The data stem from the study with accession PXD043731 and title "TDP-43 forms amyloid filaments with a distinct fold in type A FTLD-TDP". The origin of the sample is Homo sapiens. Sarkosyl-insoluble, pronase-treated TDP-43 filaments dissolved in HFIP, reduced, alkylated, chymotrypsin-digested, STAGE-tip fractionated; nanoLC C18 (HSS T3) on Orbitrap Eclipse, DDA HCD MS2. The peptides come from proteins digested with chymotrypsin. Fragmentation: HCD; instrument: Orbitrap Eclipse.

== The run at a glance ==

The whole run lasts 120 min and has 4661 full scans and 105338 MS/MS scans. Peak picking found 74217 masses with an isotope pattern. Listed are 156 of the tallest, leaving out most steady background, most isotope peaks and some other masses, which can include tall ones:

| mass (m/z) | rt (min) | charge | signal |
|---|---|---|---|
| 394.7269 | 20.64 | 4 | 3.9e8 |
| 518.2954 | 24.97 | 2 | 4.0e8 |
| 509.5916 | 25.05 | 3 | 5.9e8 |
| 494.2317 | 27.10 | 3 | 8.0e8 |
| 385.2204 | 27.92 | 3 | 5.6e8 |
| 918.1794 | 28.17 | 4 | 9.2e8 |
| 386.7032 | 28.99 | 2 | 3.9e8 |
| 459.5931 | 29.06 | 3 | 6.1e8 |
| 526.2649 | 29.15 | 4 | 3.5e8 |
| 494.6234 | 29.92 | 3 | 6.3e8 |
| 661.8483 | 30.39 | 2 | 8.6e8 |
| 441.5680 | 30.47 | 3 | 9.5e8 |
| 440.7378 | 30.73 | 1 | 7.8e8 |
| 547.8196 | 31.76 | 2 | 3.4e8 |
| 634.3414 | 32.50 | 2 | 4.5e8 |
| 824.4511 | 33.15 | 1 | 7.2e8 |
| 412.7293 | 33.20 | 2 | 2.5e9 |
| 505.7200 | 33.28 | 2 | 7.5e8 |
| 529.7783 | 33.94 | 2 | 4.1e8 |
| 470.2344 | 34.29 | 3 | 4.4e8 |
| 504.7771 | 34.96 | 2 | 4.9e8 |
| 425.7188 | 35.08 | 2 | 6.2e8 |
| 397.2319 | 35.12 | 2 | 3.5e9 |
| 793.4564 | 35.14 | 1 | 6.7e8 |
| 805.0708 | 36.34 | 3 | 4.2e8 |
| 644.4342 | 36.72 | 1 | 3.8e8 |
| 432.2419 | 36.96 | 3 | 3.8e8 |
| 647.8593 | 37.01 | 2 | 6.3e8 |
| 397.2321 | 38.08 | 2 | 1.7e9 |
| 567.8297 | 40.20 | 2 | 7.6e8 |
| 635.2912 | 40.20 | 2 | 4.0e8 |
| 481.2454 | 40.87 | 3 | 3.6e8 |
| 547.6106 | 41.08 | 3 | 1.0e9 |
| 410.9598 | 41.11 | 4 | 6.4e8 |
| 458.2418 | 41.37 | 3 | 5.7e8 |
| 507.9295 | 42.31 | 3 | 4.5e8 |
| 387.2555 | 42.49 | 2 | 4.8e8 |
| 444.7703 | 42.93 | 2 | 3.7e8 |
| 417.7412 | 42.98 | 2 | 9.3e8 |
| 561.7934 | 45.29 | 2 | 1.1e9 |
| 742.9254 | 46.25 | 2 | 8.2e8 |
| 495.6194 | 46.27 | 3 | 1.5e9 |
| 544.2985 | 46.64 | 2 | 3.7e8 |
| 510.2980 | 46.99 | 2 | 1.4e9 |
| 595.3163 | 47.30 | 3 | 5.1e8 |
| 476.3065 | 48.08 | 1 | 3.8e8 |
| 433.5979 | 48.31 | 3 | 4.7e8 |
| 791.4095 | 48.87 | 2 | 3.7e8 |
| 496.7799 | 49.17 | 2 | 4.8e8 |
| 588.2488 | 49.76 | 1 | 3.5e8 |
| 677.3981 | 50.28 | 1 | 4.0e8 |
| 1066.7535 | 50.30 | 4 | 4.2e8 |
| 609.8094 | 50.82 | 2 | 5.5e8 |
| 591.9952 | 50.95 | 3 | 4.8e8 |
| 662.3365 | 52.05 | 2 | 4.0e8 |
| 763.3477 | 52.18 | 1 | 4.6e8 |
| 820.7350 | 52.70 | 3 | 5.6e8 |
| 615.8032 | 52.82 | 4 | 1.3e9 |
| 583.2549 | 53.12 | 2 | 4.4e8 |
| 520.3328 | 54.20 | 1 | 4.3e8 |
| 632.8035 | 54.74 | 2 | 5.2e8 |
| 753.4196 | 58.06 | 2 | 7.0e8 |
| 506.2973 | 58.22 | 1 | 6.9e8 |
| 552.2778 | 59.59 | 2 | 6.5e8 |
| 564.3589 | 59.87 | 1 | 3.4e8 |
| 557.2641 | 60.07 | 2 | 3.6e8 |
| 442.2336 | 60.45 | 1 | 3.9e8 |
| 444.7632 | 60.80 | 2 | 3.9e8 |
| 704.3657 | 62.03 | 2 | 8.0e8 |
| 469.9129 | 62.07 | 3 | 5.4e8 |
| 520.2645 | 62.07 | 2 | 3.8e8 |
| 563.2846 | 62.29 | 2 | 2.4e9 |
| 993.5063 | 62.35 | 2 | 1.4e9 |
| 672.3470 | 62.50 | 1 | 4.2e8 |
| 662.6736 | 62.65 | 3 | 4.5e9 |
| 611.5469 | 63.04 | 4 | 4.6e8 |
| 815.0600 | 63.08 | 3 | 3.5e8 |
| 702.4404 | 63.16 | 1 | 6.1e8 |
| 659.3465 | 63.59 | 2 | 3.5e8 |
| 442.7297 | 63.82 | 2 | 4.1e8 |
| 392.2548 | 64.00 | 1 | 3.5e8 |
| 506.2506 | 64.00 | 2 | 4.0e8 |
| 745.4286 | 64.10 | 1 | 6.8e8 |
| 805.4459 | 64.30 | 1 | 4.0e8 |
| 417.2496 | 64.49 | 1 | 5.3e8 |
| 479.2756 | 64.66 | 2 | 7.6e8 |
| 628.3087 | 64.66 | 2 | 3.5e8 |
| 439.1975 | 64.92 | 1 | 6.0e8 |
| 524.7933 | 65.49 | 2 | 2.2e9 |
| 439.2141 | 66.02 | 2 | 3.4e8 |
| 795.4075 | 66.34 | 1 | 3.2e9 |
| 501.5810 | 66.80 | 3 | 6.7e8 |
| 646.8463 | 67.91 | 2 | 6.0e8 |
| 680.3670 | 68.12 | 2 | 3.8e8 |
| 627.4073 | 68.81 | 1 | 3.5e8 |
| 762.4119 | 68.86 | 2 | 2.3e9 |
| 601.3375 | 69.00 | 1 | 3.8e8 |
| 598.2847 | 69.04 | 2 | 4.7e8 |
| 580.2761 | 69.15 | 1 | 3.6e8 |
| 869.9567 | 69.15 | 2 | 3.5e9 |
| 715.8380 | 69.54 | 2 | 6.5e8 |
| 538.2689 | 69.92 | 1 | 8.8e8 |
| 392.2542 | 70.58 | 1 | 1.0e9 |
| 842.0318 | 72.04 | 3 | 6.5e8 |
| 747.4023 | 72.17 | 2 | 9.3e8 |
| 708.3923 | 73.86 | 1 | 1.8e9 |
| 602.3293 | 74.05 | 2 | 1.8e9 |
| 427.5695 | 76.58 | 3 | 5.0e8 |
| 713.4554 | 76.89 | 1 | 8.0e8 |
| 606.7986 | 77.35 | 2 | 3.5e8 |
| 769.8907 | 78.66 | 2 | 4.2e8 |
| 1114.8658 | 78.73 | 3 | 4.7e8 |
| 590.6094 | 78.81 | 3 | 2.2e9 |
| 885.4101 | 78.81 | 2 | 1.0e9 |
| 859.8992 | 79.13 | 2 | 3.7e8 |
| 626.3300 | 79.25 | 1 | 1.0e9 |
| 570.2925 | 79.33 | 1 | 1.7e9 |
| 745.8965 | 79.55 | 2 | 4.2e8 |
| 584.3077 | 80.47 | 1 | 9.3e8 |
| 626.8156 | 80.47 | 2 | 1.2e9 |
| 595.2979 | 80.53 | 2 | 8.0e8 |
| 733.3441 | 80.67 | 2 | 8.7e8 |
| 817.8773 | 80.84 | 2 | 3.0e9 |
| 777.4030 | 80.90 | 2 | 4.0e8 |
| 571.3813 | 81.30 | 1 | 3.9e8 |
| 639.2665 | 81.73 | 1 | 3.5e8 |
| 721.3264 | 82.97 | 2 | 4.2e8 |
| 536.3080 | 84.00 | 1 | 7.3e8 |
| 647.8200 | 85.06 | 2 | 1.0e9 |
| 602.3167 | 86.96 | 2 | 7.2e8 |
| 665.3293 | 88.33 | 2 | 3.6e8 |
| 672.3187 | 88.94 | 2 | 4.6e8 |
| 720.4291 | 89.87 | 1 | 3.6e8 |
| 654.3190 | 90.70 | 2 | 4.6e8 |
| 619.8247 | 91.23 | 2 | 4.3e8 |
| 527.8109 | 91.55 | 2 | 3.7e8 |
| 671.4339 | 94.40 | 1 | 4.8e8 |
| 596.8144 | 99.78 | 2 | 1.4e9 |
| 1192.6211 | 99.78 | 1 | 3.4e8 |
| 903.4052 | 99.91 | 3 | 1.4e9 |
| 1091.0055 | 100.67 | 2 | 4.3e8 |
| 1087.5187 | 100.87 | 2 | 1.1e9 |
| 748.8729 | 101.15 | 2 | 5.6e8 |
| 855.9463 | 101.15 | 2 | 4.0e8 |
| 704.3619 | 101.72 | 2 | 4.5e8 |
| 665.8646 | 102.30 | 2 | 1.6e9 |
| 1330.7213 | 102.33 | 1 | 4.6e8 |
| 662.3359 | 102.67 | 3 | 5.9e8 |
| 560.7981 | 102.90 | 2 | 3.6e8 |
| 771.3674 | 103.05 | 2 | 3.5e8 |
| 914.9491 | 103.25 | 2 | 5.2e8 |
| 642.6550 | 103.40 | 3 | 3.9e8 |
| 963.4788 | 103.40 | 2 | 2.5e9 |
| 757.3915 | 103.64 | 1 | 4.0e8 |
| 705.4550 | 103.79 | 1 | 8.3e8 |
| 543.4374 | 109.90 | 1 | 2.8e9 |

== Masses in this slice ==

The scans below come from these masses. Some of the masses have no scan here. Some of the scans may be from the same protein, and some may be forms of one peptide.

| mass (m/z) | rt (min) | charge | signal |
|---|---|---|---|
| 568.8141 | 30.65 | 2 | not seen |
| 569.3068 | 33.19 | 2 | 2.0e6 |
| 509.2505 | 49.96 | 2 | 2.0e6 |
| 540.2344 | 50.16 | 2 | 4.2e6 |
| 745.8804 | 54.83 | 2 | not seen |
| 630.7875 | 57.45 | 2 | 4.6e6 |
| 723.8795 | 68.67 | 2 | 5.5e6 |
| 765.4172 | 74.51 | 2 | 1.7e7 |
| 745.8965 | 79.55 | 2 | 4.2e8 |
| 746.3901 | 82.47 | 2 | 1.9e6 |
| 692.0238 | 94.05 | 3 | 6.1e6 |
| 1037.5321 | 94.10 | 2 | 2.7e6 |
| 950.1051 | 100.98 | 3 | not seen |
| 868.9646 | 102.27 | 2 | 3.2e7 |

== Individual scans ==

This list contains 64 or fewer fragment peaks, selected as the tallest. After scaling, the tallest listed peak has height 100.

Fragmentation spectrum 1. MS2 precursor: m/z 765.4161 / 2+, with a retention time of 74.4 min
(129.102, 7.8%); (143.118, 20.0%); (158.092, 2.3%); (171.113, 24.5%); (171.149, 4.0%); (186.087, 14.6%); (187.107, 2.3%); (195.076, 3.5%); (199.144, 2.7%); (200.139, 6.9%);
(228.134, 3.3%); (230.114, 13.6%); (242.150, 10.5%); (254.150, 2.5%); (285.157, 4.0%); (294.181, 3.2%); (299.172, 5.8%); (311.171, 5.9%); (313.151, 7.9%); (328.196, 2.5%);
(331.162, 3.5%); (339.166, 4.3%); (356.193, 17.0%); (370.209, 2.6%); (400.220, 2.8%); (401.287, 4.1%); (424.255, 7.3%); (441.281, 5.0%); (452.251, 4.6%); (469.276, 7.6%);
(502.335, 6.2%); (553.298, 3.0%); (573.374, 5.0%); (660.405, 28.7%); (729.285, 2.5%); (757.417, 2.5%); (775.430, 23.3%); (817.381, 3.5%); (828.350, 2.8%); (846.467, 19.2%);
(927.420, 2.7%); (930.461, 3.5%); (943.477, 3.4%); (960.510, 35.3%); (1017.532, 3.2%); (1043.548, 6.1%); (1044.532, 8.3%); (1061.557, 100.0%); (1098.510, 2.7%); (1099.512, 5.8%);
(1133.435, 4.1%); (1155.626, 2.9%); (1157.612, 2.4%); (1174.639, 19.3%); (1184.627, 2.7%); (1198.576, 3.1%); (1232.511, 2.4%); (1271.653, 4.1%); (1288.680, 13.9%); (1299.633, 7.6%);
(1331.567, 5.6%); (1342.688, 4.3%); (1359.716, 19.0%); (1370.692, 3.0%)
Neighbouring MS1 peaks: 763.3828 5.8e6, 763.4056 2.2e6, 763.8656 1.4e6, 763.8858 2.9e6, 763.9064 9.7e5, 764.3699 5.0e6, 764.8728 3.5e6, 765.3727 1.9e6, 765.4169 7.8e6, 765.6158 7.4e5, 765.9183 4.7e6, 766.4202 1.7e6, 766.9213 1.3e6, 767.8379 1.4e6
Ions assigned:
- a(2), 143.118
- int(AN-CO), 158.092
- b(2), 171.113
- int(AN), 186.087
- int(NI-CO), 200.139
- int(NI), 228.134
- b(3), 242.150
- int(VAN), 285.157
- int(ANI), 299.172
- a(4), 328.196
- b(4)-NH3, 339.166
- b(4), 356.193
- int(ANIT), 400.220
- y(3), 401.287
- a(5), 441.281
- b(5)-NH3, 452.251
- b(5), 469.276
- y(4), 502.335
- b(6)-NH3, 553.298
- y(5), 573.374
- y(6), 660.405
- y(7)-H2O, 757.417
- y(7), 775.430
- y(8), 846.467
- y(9)-NH3, 943.477
- y(9), 960.510
- y(10)-H2O, 1043.548
- y(10)-NH3, 1044.532
- y(10), 1061.557
- y(11)-NH3, 1157.612
- y(11), 1174.639
- y(12)-NH3, 1271.653
- y(12), 1288.680
- y(13)-NH3, 1342.688
- y(13), 1359.716
Interpretation: AVANITNADSATRLL [0.99]
Protein: Stomatin (STOM, P27105)

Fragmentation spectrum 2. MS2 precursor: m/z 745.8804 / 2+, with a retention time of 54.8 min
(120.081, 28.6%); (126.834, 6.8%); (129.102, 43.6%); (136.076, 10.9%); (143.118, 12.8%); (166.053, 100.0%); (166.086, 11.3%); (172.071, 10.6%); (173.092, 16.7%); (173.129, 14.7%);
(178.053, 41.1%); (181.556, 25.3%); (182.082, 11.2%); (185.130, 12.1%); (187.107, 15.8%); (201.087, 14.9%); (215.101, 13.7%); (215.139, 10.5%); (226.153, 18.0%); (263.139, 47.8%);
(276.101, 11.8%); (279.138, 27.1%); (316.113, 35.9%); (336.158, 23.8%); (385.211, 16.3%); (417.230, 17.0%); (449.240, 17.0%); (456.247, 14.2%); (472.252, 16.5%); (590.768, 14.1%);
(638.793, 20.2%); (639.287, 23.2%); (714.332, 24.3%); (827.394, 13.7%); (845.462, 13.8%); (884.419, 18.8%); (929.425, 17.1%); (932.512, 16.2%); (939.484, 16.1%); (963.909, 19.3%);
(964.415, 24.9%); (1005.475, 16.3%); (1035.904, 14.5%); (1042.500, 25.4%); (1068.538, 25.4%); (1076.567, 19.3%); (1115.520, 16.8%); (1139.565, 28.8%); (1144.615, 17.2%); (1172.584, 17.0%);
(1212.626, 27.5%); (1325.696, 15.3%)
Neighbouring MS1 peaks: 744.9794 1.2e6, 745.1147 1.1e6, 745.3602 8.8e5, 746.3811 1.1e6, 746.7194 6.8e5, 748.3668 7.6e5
Ions assigned:
- y(1), 166.053
- a(2), 173.092
- b(2), 201.087
- y(2)-CH4SO, 215.139
- y(2), 279.138
- b(3), 316.113
- y(3), 336.158
- y(4), 449.240
- b(10), 929.425
- y(9), 932.512
- b(11), 1042.500
- y(11), 1076.567
- b(13), 1212.626
- b(14), 1325.696
Interpretation: AEDVGSNKGAIIGLM[+15.9949] [0.99]
Protein: Amyloid-beta precursor protein (APP, P05067)

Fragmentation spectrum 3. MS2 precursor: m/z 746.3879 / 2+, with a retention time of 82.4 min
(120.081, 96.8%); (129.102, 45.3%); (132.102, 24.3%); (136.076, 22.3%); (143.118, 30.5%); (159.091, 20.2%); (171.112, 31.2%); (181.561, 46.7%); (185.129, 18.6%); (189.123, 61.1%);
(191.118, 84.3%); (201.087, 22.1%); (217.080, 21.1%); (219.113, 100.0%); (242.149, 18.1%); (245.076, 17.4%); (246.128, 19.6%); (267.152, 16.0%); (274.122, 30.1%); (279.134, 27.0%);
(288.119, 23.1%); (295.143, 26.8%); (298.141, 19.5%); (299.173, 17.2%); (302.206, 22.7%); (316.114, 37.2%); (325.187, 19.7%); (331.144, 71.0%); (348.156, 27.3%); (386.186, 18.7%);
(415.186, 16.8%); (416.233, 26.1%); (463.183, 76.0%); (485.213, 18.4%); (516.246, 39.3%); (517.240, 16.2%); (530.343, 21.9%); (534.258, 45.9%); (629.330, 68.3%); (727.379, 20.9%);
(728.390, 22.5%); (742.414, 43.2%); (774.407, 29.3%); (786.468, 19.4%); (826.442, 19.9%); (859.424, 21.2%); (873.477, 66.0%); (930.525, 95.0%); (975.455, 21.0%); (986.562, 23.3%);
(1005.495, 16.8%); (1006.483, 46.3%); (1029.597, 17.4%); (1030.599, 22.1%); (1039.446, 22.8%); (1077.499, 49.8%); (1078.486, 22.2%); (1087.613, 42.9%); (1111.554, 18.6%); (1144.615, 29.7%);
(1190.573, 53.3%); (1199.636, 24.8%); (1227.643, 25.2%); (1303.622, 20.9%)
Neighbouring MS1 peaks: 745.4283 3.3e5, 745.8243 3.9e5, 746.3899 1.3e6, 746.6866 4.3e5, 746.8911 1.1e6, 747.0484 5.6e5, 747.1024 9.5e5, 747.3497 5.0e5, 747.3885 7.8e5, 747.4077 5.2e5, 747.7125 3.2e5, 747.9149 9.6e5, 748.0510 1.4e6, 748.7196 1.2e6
Ions assigned:
- immonium F, 120.081
- y(1), 132.102
- y(2)-H2O, 171.112
- y(2), 189.123
- a(2), 191.118
- b(2), 219.113
- int(GAI), 242.149
- y(3), 302.206
- int(AED), 316.114
- b(3), 348.156
- b(4), 463.183
- y(8), 786.468
- y(10), 930.525
- y(11), 1029.597
- y(11) isotope, 1030.599
- b(11), 1077.499
- y(12), 1144.615
- b(12), 1190.573
Interpretation: FAEDVGSN[+0.9840]KGAIIGL [0.95]
Protein: Amyloid-beta precursor protein (APP, P05067)

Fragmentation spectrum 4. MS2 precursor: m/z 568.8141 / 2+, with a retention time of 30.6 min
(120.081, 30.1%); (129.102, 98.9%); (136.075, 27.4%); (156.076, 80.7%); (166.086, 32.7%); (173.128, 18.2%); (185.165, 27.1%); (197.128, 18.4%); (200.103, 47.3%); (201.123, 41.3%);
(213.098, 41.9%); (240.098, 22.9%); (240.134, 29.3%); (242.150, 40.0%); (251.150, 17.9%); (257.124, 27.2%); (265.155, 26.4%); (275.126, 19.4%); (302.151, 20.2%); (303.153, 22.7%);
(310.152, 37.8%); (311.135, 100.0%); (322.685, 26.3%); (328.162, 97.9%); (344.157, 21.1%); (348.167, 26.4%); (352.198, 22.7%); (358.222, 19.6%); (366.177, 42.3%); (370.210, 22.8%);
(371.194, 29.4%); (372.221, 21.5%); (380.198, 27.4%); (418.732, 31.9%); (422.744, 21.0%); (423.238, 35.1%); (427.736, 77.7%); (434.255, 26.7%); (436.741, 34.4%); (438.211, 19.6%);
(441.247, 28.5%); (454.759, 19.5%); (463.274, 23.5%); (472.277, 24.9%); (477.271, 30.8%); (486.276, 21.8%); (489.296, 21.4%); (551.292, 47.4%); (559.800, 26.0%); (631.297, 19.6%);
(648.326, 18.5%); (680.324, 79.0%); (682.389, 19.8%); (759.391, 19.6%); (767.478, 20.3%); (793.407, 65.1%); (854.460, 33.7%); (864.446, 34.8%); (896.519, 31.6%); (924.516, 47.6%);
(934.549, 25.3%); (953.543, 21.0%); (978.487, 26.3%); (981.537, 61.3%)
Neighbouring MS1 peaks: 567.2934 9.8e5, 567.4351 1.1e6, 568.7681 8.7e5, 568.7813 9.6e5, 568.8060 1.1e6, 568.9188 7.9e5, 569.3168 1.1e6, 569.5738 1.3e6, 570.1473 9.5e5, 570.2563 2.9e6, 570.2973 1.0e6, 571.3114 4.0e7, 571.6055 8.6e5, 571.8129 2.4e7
Ions assigned:
- immonium F, 120.081
- y(1), 166.086
- a(2), 201.123
- y(2), 265.155
- b(3)-H2O, 348.167
- b(3), 366.177
- b(6)-H2O++, 371.194
- b(6)++, 380.198
- b(7)-H2O++, 427.736
- b(7)++, 436.741
- y(7)++, 454.759
- b(8)-H2O++, 477.271
- b(8)++, 486.276
- b(5), 631.297
- b(6), 759.391
- b(7)-H2O, 854.460
Interpretation: EVHHQKLVF [0.99]
Protein: Amyloid-beta precursor protein (APP, P05067)

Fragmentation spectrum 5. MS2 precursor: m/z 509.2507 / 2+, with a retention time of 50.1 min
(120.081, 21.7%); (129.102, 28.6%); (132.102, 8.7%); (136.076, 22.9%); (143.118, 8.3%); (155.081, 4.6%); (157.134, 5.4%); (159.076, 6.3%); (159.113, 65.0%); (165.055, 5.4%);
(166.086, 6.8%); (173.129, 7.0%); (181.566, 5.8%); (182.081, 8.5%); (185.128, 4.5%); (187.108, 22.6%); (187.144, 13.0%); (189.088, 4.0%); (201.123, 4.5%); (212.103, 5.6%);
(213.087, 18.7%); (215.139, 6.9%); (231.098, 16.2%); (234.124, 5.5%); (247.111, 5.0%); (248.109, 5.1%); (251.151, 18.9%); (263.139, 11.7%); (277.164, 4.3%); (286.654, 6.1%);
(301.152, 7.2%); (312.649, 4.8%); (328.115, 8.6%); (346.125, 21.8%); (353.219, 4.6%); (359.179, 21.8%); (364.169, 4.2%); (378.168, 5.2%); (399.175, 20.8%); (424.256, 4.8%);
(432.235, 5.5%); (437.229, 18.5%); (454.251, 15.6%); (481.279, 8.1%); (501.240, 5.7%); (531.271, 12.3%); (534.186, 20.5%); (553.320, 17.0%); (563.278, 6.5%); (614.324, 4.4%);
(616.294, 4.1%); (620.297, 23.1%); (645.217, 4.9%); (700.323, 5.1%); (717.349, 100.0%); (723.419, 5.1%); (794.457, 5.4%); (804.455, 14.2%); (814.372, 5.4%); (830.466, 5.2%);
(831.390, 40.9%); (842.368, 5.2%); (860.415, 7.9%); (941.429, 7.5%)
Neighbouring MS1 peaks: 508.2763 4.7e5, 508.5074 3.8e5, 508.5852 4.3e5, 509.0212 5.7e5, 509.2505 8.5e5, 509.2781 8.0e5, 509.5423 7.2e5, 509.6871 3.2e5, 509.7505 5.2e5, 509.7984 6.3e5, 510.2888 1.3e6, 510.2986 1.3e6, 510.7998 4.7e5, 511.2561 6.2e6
Ions assigned:
- a(2), 159.113
- b(2), 187.108
- b(3), 301.152
- y(6)++, 359.179
- y(3), 432.235
- y(4), 563.278
- y(5), 620.297
- y(6)-NH3, 700.323
- y(6), 717.349
- y(7)-NH3, 814.372
- y(7), 831.390
Interpretation: SVNPGMARW [0.99]
Protein: Phosphatidylserine decarboxylase proenzyme, mitochondrial (PISD, Q9UG56)

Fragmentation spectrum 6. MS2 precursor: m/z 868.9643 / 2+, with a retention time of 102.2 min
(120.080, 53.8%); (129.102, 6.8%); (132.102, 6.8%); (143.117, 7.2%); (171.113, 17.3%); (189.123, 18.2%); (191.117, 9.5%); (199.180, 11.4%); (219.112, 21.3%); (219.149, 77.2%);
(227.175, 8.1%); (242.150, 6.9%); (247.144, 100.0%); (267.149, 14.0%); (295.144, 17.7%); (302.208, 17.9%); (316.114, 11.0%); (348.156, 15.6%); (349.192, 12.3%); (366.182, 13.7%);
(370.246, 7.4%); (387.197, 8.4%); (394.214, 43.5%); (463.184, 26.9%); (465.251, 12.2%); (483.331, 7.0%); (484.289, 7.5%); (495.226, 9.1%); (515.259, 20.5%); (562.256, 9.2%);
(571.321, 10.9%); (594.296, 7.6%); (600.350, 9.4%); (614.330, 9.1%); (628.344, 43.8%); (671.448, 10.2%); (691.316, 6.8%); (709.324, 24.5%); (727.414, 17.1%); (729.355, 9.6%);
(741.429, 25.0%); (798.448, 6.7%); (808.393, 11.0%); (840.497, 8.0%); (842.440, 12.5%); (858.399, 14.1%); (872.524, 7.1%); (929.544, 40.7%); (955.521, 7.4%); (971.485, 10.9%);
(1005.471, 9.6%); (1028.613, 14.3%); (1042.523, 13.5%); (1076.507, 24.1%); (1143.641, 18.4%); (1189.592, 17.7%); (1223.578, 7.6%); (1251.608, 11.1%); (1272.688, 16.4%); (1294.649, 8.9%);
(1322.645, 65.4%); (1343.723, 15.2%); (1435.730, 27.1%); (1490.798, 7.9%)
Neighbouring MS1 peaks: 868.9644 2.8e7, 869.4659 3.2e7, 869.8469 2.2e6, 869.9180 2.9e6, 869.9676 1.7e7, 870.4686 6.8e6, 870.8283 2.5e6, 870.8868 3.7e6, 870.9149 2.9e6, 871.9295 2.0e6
Against scan 3, this peptide measures about 245.15 Da heavier. Recurring here: scan 3's y(1), y(2) and y(3). Shifted by that mass: that scan's b(11) to 1322.645 (b(13) here), b(12) to 1435.730 (b(14) here).
Ions assigned:
- immonium F, 120.080
- y(1), 132.102
- y(2)-H2O, 171.113
- y(2), 189.123
- int(FA-CO), 191.117
- int(II-CO), 199.180
- int(FA), 219.112
- a(2), 219.149
- int(II), 227.175
- int(GAI), 242.150
- b(2), 247.144
- int(FF-CO), 267.149
- int(FF), 295.144
- y(3), 302.208
- int(AED), 316.114
- int(FAE), 348.156
- int(FFA), 366.182
- int(KGAI), 370.246
- b(3), 394.214
- int(FAED), 463.184
- b(4), 465.251
- int(FFAE), 495.226
- b(5), 594.296
- y(7), 671.448
- b(6)-H2O, 691.316
- b(6), 709.324
- b(7), 808.393
- y(9), 872.524
- y(10), 929.544
- y(11), 1028.613
- y(12), 1143.641
- b(12), 1251.608
- y(13), 1272.688
- a(13), 1294.649
- b(13), 1322.645
- y(14), 1343.723
- b(14), 1435.730
- y(15), 1490.798
Interpretation: VFFAEDVGSNKGAIIGL [0.99]
Protein: Amyloid-beta precursor protein (APP, P05067)

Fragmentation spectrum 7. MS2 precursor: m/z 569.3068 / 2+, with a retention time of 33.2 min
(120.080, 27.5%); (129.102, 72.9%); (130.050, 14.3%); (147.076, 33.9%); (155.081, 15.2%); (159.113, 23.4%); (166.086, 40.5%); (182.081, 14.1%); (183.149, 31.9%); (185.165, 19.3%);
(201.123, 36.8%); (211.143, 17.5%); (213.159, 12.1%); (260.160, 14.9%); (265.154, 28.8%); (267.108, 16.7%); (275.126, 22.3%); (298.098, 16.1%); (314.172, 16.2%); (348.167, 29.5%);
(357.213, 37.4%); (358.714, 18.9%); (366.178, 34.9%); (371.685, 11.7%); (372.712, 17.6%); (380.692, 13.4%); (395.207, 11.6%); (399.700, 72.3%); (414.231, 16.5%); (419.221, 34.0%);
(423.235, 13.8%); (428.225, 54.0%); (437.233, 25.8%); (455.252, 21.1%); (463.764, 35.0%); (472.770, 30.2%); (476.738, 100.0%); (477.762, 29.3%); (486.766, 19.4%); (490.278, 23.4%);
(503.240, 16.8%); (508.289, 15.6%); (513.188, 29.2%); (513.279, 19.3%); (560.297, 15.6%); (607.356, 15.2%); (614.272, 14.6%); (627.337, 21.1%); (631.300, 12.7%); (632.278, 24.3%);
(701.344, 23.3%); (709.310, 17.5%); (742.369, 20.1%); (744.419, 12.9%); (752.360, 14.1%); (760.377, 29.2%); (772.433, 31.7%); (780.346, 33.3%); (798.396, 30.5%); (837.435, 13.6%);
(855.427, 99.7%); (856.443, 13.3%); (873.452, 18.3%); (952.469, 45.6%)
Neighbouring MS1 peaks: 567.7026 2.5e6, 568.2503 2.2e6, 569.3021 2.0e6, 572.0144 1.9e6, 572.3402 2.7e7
Against scan 4, this peptide measures about 0.99 Da heavier. The peaks in common include scan 4's b(3), y(1) and y(2). Moved by the same mass, divided by the ion's charge: that scan's b(5) to 632.278, b(6) to 760.377, b(6)++ to 380.692, b(7)++ to 437.233, b(8)++ to 486.766.
Ions assigned:
- immonium F, 120.080
- y(1), 166.086
- a(2), 201.123
- y(2), 265.154
- b(3)-H2O, 348.167
- b(3), 366.178
- b(6)-H2O++, 371.685
- b(6)++, 380.692
- int(HQ[+0.9840]K), 395.207
- b(7)-H2O++, 428.225
- b(7)++, 437.233
- y(7)++, 455.252
- b(8)-H2O++, 477.762
- b(8)++, 486.766
- b(4), 503.240
- int(HQ[+0.9840]KL), 508.289
- precursor-H2O++, 560.297
- b(5)-H2O, 614.272
- b(5), 632.278
- b(6)-H2O, 742.369
- b(6), 760.377
- y(6), 772.433
- b(7)-NH3, 856.443
- b(7), 873.452
Interpretation: EVHHQ[+0.9840]KLVF [0.95]
Protein: Amyloid-beta precursor protein (APP, P05067)

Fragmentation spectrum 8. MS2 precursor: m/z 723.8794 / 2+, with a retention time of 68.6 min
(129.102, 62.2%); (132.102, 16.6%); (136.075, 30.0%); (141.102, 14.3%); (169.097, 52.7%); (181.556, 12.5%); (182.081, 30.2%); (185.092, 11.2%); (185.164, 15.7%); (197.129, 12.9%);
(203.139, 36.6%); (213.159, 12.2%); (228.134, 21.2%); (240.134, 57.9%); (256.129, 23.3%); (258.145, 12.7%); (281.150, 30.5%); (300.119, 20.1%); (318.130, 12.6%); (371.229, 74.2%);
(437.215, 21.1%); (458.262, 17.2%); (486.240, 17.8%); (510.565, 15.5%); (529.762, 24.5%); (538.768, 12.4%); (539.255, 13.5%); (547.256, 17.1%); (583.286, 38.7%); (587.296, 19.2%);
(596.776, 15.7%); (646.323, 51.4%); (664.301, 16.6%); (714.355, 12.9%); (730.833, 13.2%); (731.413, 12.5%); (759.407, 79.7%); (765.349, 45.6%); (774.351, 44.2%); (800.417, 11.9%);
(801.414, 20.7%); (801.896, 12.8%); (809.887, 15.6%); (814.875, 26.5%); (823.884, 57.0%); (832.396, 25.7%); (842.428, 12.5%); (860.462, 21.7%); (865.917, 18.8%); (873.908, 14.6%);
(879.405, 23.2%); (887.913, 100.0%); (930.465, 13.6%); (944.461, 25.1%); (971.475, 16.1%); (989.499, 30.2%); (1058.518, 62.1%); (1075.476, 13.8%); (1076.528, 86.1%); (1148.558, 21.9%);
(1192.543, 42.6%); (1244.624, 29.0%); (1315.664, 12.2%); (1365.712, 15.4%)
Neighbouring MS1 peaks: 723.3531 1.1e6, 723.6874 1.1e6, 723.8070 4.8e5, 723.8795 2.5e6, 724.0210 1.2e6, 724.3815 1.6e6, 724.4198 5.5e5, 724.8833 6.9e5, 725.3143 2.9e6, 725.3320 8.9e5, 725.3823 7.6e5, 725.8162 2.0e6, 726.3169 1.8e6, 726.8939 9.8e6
Ions assigned:
- y(1), 132.102
- y(2), 203.139
- b(2)-H2O, 240.134
- int(SPA), 256.129
- b(2), 258.145
- int(TES-H2O), 300.119
- int(TES), 318.130
- y(4), 371.229
- y(5), 458.262
- b(10)-H2O++, 529.762
- b(10)++, 538.768
- b(5), 547.256
- b(6), 646.323
- a(7), 731.413
- b(7), 759.407
- b(8), 860.462
- b(9), 989.499
- b(10)-H2O, 1058.518
- b(10), 1076.528
- b(12), 1244.624
- b(13), 1315.664
Interpretation: KEASMVITESPAAL [0.99]
Protein: Stomatin (STOM, P27105)

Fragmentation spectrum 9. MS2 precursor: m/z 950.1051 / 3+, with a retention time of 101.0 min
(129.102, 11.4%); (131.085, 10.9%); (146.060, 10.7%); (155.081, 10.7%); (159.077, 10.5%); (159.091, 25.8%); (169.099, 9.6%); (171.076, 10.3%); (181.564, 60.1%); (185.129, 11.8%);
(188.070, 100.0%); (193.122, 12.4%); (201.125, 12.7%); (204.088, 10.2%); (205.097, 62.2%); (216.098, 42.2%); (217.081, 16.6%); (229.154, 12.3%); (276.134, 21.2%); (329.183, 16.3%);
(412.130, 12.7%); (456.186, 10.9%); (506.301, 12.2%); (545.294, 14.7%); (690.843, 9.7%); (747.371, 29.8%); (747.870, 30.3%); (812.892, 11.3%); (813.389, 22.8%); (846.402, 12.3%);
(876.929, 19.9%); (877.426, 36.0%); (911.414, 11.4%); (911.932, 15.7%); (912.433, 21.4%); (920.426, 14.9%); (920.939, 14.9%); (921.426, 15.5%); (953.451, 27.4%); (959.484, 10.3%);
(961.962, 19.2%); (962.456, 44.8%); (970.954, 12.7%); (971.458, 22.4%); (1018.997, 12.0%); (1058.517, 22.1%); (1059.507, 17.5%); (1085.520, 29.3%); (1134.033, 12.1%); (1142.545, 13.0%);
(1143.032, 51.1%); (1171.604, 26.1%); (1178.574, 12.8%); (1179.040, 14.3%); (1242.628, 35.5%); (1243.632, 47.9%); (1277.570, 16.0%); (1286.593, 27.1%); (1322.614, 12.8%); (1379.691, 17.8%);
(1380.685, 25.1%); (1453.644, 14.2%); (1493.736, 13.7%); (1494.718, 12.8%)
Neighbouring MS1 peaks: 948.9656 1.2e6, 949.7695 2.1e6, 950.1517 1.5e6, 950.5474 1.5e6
Ions assigned:
- immonium W, 159.091
- y(1), 205.097
- b(2), 216.098
- y(2), 276.134
- b(3), 329.183
- b(13)++, 747.371
- b(13)++ isotope, 747.870
- b(14)++, 812.892
- b(14)++ isotope, 813.389
- b(15)++, 876.929
- b(15)++ isotope, 877.426
- b(16)-H2O++, 911.414
- b(16)-NH3++, 911.932
- b(8)-NH3, 912.433
- b(16)++, 920.426
- b(17)-H2O++, 961.962
- b(17)-NH3++, 962.456
- b(17)++, 970.954
- b(17)++ isotope, 971.458
- b(18)-NH3++, 1018.997
- b(9), 1058.517
- b(20)-NH3++, 1134.033
- b(20)++, 1142.545
- b(10), 1171.604
- b(11), 1242.628
- b(11) isotope, 1243.632
- b(23)-NH3++, 1277.570
- b(12), 1379.691
- b(12) isotope, 1380.685
- b(13), 1493.736
Interpretation: SQILSDREEIAHNMQSTLDDATDAW at M+2 [0.98]
Protein: Stomatin (STOM, P27105)

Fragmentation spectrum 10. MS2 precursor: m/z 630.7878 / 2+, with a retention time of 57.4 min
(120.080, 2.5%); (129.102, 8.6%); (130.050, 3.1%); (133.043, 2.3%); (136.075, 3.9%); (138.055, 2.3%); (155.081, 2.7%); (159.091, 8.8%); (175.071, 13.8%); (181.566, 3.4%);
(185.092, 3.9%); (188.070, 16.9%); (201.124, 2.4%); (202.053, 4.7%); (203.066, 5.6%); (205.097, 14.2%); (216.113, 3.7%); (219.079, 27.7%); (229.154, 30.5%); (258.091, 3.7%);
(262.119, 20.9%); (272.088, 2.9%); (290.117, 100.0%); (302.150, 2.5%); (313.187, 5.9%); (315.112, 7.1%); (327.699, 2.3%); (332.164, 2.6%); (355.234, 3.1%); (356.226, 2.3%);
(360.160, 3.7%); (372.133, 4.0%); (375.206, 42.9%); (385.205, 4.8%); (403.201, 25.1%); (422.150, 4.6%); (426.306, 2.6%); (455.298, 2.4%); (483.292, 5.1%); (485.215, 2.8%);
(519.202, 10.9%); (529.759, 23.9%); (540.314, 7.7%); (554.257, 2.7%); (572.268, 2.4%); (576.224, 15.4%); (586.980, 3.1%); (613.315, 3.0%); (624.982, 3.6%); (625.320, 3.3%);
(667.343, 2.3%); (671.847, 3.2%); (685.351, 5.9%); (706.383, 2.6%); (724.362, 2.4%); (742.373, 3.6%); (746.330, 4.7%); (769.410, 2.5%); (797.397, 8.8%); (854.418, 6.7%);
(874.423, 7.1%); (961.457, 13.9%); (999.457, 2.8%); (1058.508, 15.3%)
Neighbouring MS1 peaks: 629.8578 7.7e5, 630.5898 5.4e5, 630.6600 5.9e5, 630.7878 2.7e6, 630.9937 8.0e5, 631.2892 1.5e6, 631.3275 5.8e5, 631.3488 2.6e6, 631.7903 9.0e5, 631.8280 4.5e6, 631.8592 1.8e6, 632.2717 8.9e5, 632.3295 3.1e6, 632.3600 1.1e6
Ions assigned:
- immonium C(cam), 133.043
- immonium W, 159.091
- a(2), 175.071
- b(2), 203.066
- y(1), 205.097
- y(2), 262.119
- int(PSK), 313.187
- int(GPC[+57.0215]), 315.112
- int(GPC[+57.0215]G), 372.133
- y(3), 422.150
- int(PSKGL), 483.292
- y(4), 519.202
- y(10)++, 529.759
- int(PSKGLG), 540.314
- b(6)-H2O, 554.257
- b(6), 572.268
- y(5), 576.224
- b(7)-H2O, 667.343
- b(7), 685.351
- b(8)-H2O, 724.362
- b(8), 742.373
- y(7), 746.330
- y(8), 874.423
- y(9), 961.457
- b(10), 999.457
- y(10), 1058.508
Interpretation: DSPSKGLGPC[+57.0215]GW [0.99]
Protein: Stomatin (STOM, P27105)

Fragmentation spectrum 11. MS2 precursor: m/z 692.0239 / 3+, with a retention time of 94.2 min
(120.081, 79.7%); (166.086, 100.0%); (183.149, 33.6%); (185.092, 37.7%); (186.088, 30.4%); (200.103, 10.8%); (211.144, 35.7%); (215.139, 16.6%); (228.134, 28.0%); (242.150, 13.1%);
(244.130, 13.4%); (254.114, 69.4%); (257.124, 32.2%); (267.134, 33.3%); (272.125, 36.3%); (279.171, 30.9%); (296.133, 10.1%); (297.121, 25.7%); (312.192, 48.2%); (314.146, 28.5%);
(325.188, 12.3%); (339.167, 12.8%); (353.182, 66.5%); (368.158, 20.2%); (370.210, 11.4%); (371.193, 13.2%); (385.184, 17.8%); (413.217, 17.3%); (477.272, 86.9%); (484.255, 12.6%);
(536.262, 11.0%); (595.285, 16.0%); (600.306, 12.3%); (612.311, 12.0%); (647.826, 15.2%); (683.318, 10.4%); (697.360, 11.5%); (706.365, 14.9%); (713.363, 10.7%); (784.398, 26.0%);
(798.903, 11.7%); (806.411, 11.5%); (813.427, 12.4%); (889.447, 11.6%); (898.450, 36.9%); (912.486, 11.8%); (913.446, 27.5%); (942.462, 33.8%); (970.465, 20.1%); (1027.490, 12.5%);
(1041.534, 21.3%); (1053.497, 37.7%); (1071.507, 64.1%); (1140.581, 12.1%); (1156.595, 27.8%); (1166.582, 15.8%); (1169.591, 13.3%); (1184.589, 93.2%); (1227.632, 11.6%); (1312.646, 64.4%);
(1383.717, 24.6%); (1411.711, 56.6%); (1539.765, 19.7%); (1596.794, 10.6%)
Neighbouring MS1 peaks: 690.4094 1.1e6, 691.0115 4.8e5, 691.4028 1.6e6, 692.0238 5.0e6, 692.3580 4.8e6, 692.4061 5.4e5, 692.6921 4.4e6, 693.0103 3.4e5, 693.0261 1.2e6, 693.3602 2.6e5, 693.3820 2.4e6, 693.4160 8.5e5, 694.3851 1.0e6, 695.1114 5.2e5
Ions assigned:
- immonium F, 120.081
- y(1), 166.086
- b(2), 185.092
- int(QG), 186.088
- int(QA), 200.103
- int(TI), 215.139
- int(QV), 228.134
- int(IQ), 242.150
- a(3), 244.130
- b(3)-H2O, 254.114
- int(GQA), 257.124
- b(3), 272.125
- y(2), 279.171
- int(QGQ), 314.146
- b(4)-H2O, 353.182
- int(GQAL), 370.210
- b(4), 371.193
- int(QGQA), 385.184
- int(QVQG), 413.217
- b(10)++, 536.262
- b(12)-H2O++, 647.826
- b(13)-H2O++, 697.360
- b(13)++, 706.365
- b(7), 784.398
- b(15)++, 798.903
- b(17)-H2O++, 889.447
- b(17)++, 898.450
- b(8), 913.446
- a(9), 942.462
- b(9), 970.465
- b(10)-H2O, 1053.497
- b(10), 1071.507
- a(11), 1156.595
- b(11)-H2O, 1166.582
- b(11), 1184.589
- b(12), 1312.646
- a(13), 1383.717
- b(13), 1411.711
- b(14), 1539.765
- b(15), 1596.794
Interpretation: [+42.0106]-AASVEQREGTIQVQGQALF [0.99]
Protein: Putative protein-lysine deacylase ABHD14B (ABHD14B, Q96IU4)

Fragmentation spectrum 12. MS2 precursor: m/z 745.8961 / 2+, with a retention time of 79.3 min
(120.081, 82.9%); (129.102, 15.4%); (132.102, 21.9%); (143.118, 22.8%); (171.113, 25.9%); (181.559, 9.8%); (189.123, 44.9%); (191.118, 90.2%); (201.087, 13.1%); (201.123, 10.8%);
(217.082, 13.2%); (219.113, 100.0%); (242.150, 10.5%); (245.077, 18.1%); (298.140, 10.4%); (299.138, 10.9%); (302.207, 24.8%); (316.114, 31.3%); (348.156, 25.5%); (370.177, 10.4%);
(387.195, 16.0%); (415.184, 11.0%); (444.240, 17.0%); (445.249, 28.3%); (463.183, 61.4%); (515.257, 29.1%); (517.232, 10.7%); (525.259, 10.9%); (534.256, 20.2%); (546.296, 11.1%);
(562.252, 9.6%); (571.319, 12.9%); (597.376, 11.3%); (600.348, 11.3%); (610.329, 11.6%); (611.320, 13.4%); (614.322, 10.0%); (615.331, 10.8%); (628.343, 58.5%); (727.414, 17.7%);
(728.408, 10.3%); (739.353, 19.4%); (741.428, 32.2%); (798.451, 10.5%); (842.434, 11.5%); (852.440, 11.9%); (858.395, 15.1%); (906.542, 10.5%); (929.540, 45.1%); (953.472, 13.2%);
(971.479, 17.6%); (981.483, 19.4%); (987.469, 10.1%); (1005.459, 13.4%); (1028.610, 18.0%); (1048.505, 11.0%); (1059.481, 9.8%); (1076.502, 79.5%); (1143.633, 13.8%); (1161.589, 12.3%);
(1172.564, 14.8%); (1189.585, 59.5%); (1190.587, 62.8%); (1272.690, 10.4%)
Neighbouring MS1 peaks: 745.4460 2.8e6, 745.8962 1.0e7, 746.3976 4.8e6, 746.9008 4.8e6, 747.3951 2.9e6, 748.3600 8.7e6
Against scan 3, the neutral mass is about 0.98 Da lighter. Shared peaks include scan 3's b(2), b(3), b(4), y(1), y(2) and y(3). Moved by the same mass: scan 3's b(11) to 1076.502, b(12) to 1189.585, y(10) to 929.540, y(11) to 1028.610, y(12) to 1143.633.
Ions assigned:
- immonium F, 120.081
- y(1), 132.102
- y(2)-H2O, 171.113
- y(2), 189.123
- a(2), 191.118
- int(AE), 201.087
- int(ED-CO), 217.082
- b(2), 219.113
- int(GAI), 242.150
- int(ED), 245.077
- y(3), 302.207
- int(AED), 316.114
- b(3), 348.156
- int(AEDV), 415.184
- b(4), 463.183
- a(5), 534.256
- b(5), 562.252
- y(10), 929.540
- b(10), 1005.459
- y(11), 1028.610
- a(11), 1048.505
- b(11)-NH3, 1059.481
- b(11), 1076.502
- y(12), 1143.633
- a(12), 1161.589
- b(12)-NH3, 1172.564
- b(12), 1189.585
- b(12) isotope, 1190.587
- y(13), 1272.690
Interpretation: FAEDVGSNKGAIIGL [0.99]
Protein: Amyloid-beta precursor protein (APP, P05067)

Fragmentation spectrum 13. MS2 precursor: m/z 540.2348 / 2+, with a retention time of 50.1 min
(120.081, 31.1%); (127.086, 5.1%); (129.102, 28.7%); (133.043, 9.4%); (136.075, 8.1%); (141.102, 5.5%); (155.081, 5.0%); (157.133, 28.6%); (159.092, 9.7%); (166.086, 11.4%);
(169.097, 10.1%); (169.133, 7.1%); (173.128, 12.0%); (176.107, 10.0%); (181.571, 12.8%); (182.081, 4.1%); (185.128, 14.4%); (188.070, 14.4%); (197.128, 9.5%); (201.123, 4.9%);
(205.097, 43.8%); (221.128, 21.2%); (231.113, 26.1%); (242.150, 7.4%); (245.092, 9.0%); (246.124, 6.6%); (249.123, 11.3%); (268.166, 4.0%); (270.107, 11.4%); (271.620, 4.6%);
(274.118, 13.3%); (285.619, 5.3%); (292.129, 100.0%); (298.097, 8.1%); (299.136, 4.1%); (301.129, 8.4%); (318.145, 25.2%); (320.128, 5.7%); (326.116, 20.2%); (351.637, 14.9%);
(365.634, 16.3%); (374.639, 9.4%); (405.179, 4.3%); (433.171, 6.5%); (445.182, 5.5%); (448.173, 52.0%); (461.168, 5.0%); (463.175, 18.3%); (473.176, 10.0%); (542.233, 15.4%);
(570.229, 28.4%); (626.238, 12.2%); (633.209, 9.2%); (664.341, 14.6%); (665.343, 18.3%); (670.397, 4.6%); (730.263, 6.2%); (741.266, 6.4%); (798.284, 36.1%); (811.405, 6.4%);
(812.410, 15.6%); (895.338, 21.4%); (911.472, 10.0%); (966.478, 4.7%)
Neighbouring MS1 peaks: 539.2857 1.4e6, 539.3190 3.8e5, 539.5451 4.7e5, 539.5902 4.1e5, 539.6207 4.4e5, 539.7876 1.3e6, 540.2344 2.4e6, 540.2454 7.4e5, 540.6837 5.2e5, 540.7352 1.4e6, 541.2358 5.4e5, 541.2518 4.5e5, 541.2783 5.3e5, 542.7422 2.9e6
Ions assigned:
- immonium F, 120.081
- immonium C(cam), 133.043
- immonium Y, 136.075
- a(2), 157.133
- y(1), 166.086
- b(2), 185.128
- int(PGD), 270.107
- y(2), 326.116
- int(PGDY), 433.171
- y(7)++, 448.173
- y(3), 463.175
- int(GDYH), 473.176
- int(PGDYH), 570.229
- y(4), 626.238
- int(PGDYHC[+57.0215]), 730.263
- y(5), 741.266
- y(6), 798.284
- y(7), 895.338
Interpretation: LAPGDYHC[+57.0215]F [0.99]
Protein: Phosphatidylserine decarboxylase proenzyme, mitochondrial (PISD, Q9UG56)

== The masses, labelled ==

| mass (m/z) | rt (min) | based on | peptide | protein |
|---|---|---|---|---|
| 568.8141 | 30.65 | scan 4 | EVHHQKLVF | APP |
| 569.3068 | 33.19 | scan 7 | EVHHQ[+0.9840]KLVF | APP |
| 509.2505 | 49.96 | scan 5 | SVNPGMARW | PISD |
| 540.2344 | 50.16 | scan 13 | LAPGDYHC[+57.0215]F | PISD |
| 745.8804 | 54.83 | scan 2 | AEDVGSNKGAIIGLM[+15.9949] | APP |
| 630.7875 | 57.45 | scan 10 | DSPSKGLGPC[+57.0215]GW | STOM |
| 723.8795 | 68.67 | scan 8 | KEASMVITESPAAL | STOM |
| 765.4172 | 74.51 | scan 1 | AVANITNADSATRLL | STOM |
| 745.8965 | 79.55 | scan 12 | FAEDVGSNKGAIIGL | APP |
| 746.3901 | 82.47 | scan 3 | FAEDVGSN[+0.9840]KGAIIGL | APP |
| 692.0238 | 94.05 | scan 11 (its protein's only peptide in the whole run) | [+42.0106]-AASVEQREGTIQVQGQALF | ABHD14B (rests on one peptide) |
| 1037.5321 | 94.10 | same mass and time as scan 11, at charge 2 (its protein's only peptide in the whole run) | [+42.0106]-AASVEQREGTIQVQGQALF | ABHD14B (rests on one peptide) |
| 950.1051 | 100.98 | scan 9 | SQILSDREEIAHNMQSTLDDATDAW at M+2 | STOM |
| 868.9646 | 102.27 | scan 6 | VFFAEDVGSNKGAIIGL | APP |

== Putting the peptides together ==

- Scans 1, 8, 9 and 10: 4 peptides of Stomatin (STOM, P27105). These scans cover residues 21-32, 132-146, 161-185 and 235-248 of its 288 residues.
- Scans 2, 3, 4, 6, 7 and 12: 4 peptides of Amyloid-beta precursor protein (APP, P05067). These scans cover residues 682-706 of its 770 residues.
- Scans 5 and 13: 2 peptides of Phosphatidylserine decarboxylase proenzyme, mitochondrial (PISD, Q9UG56). These scans cover residues 258-266 and 286-294 of its 409 residues.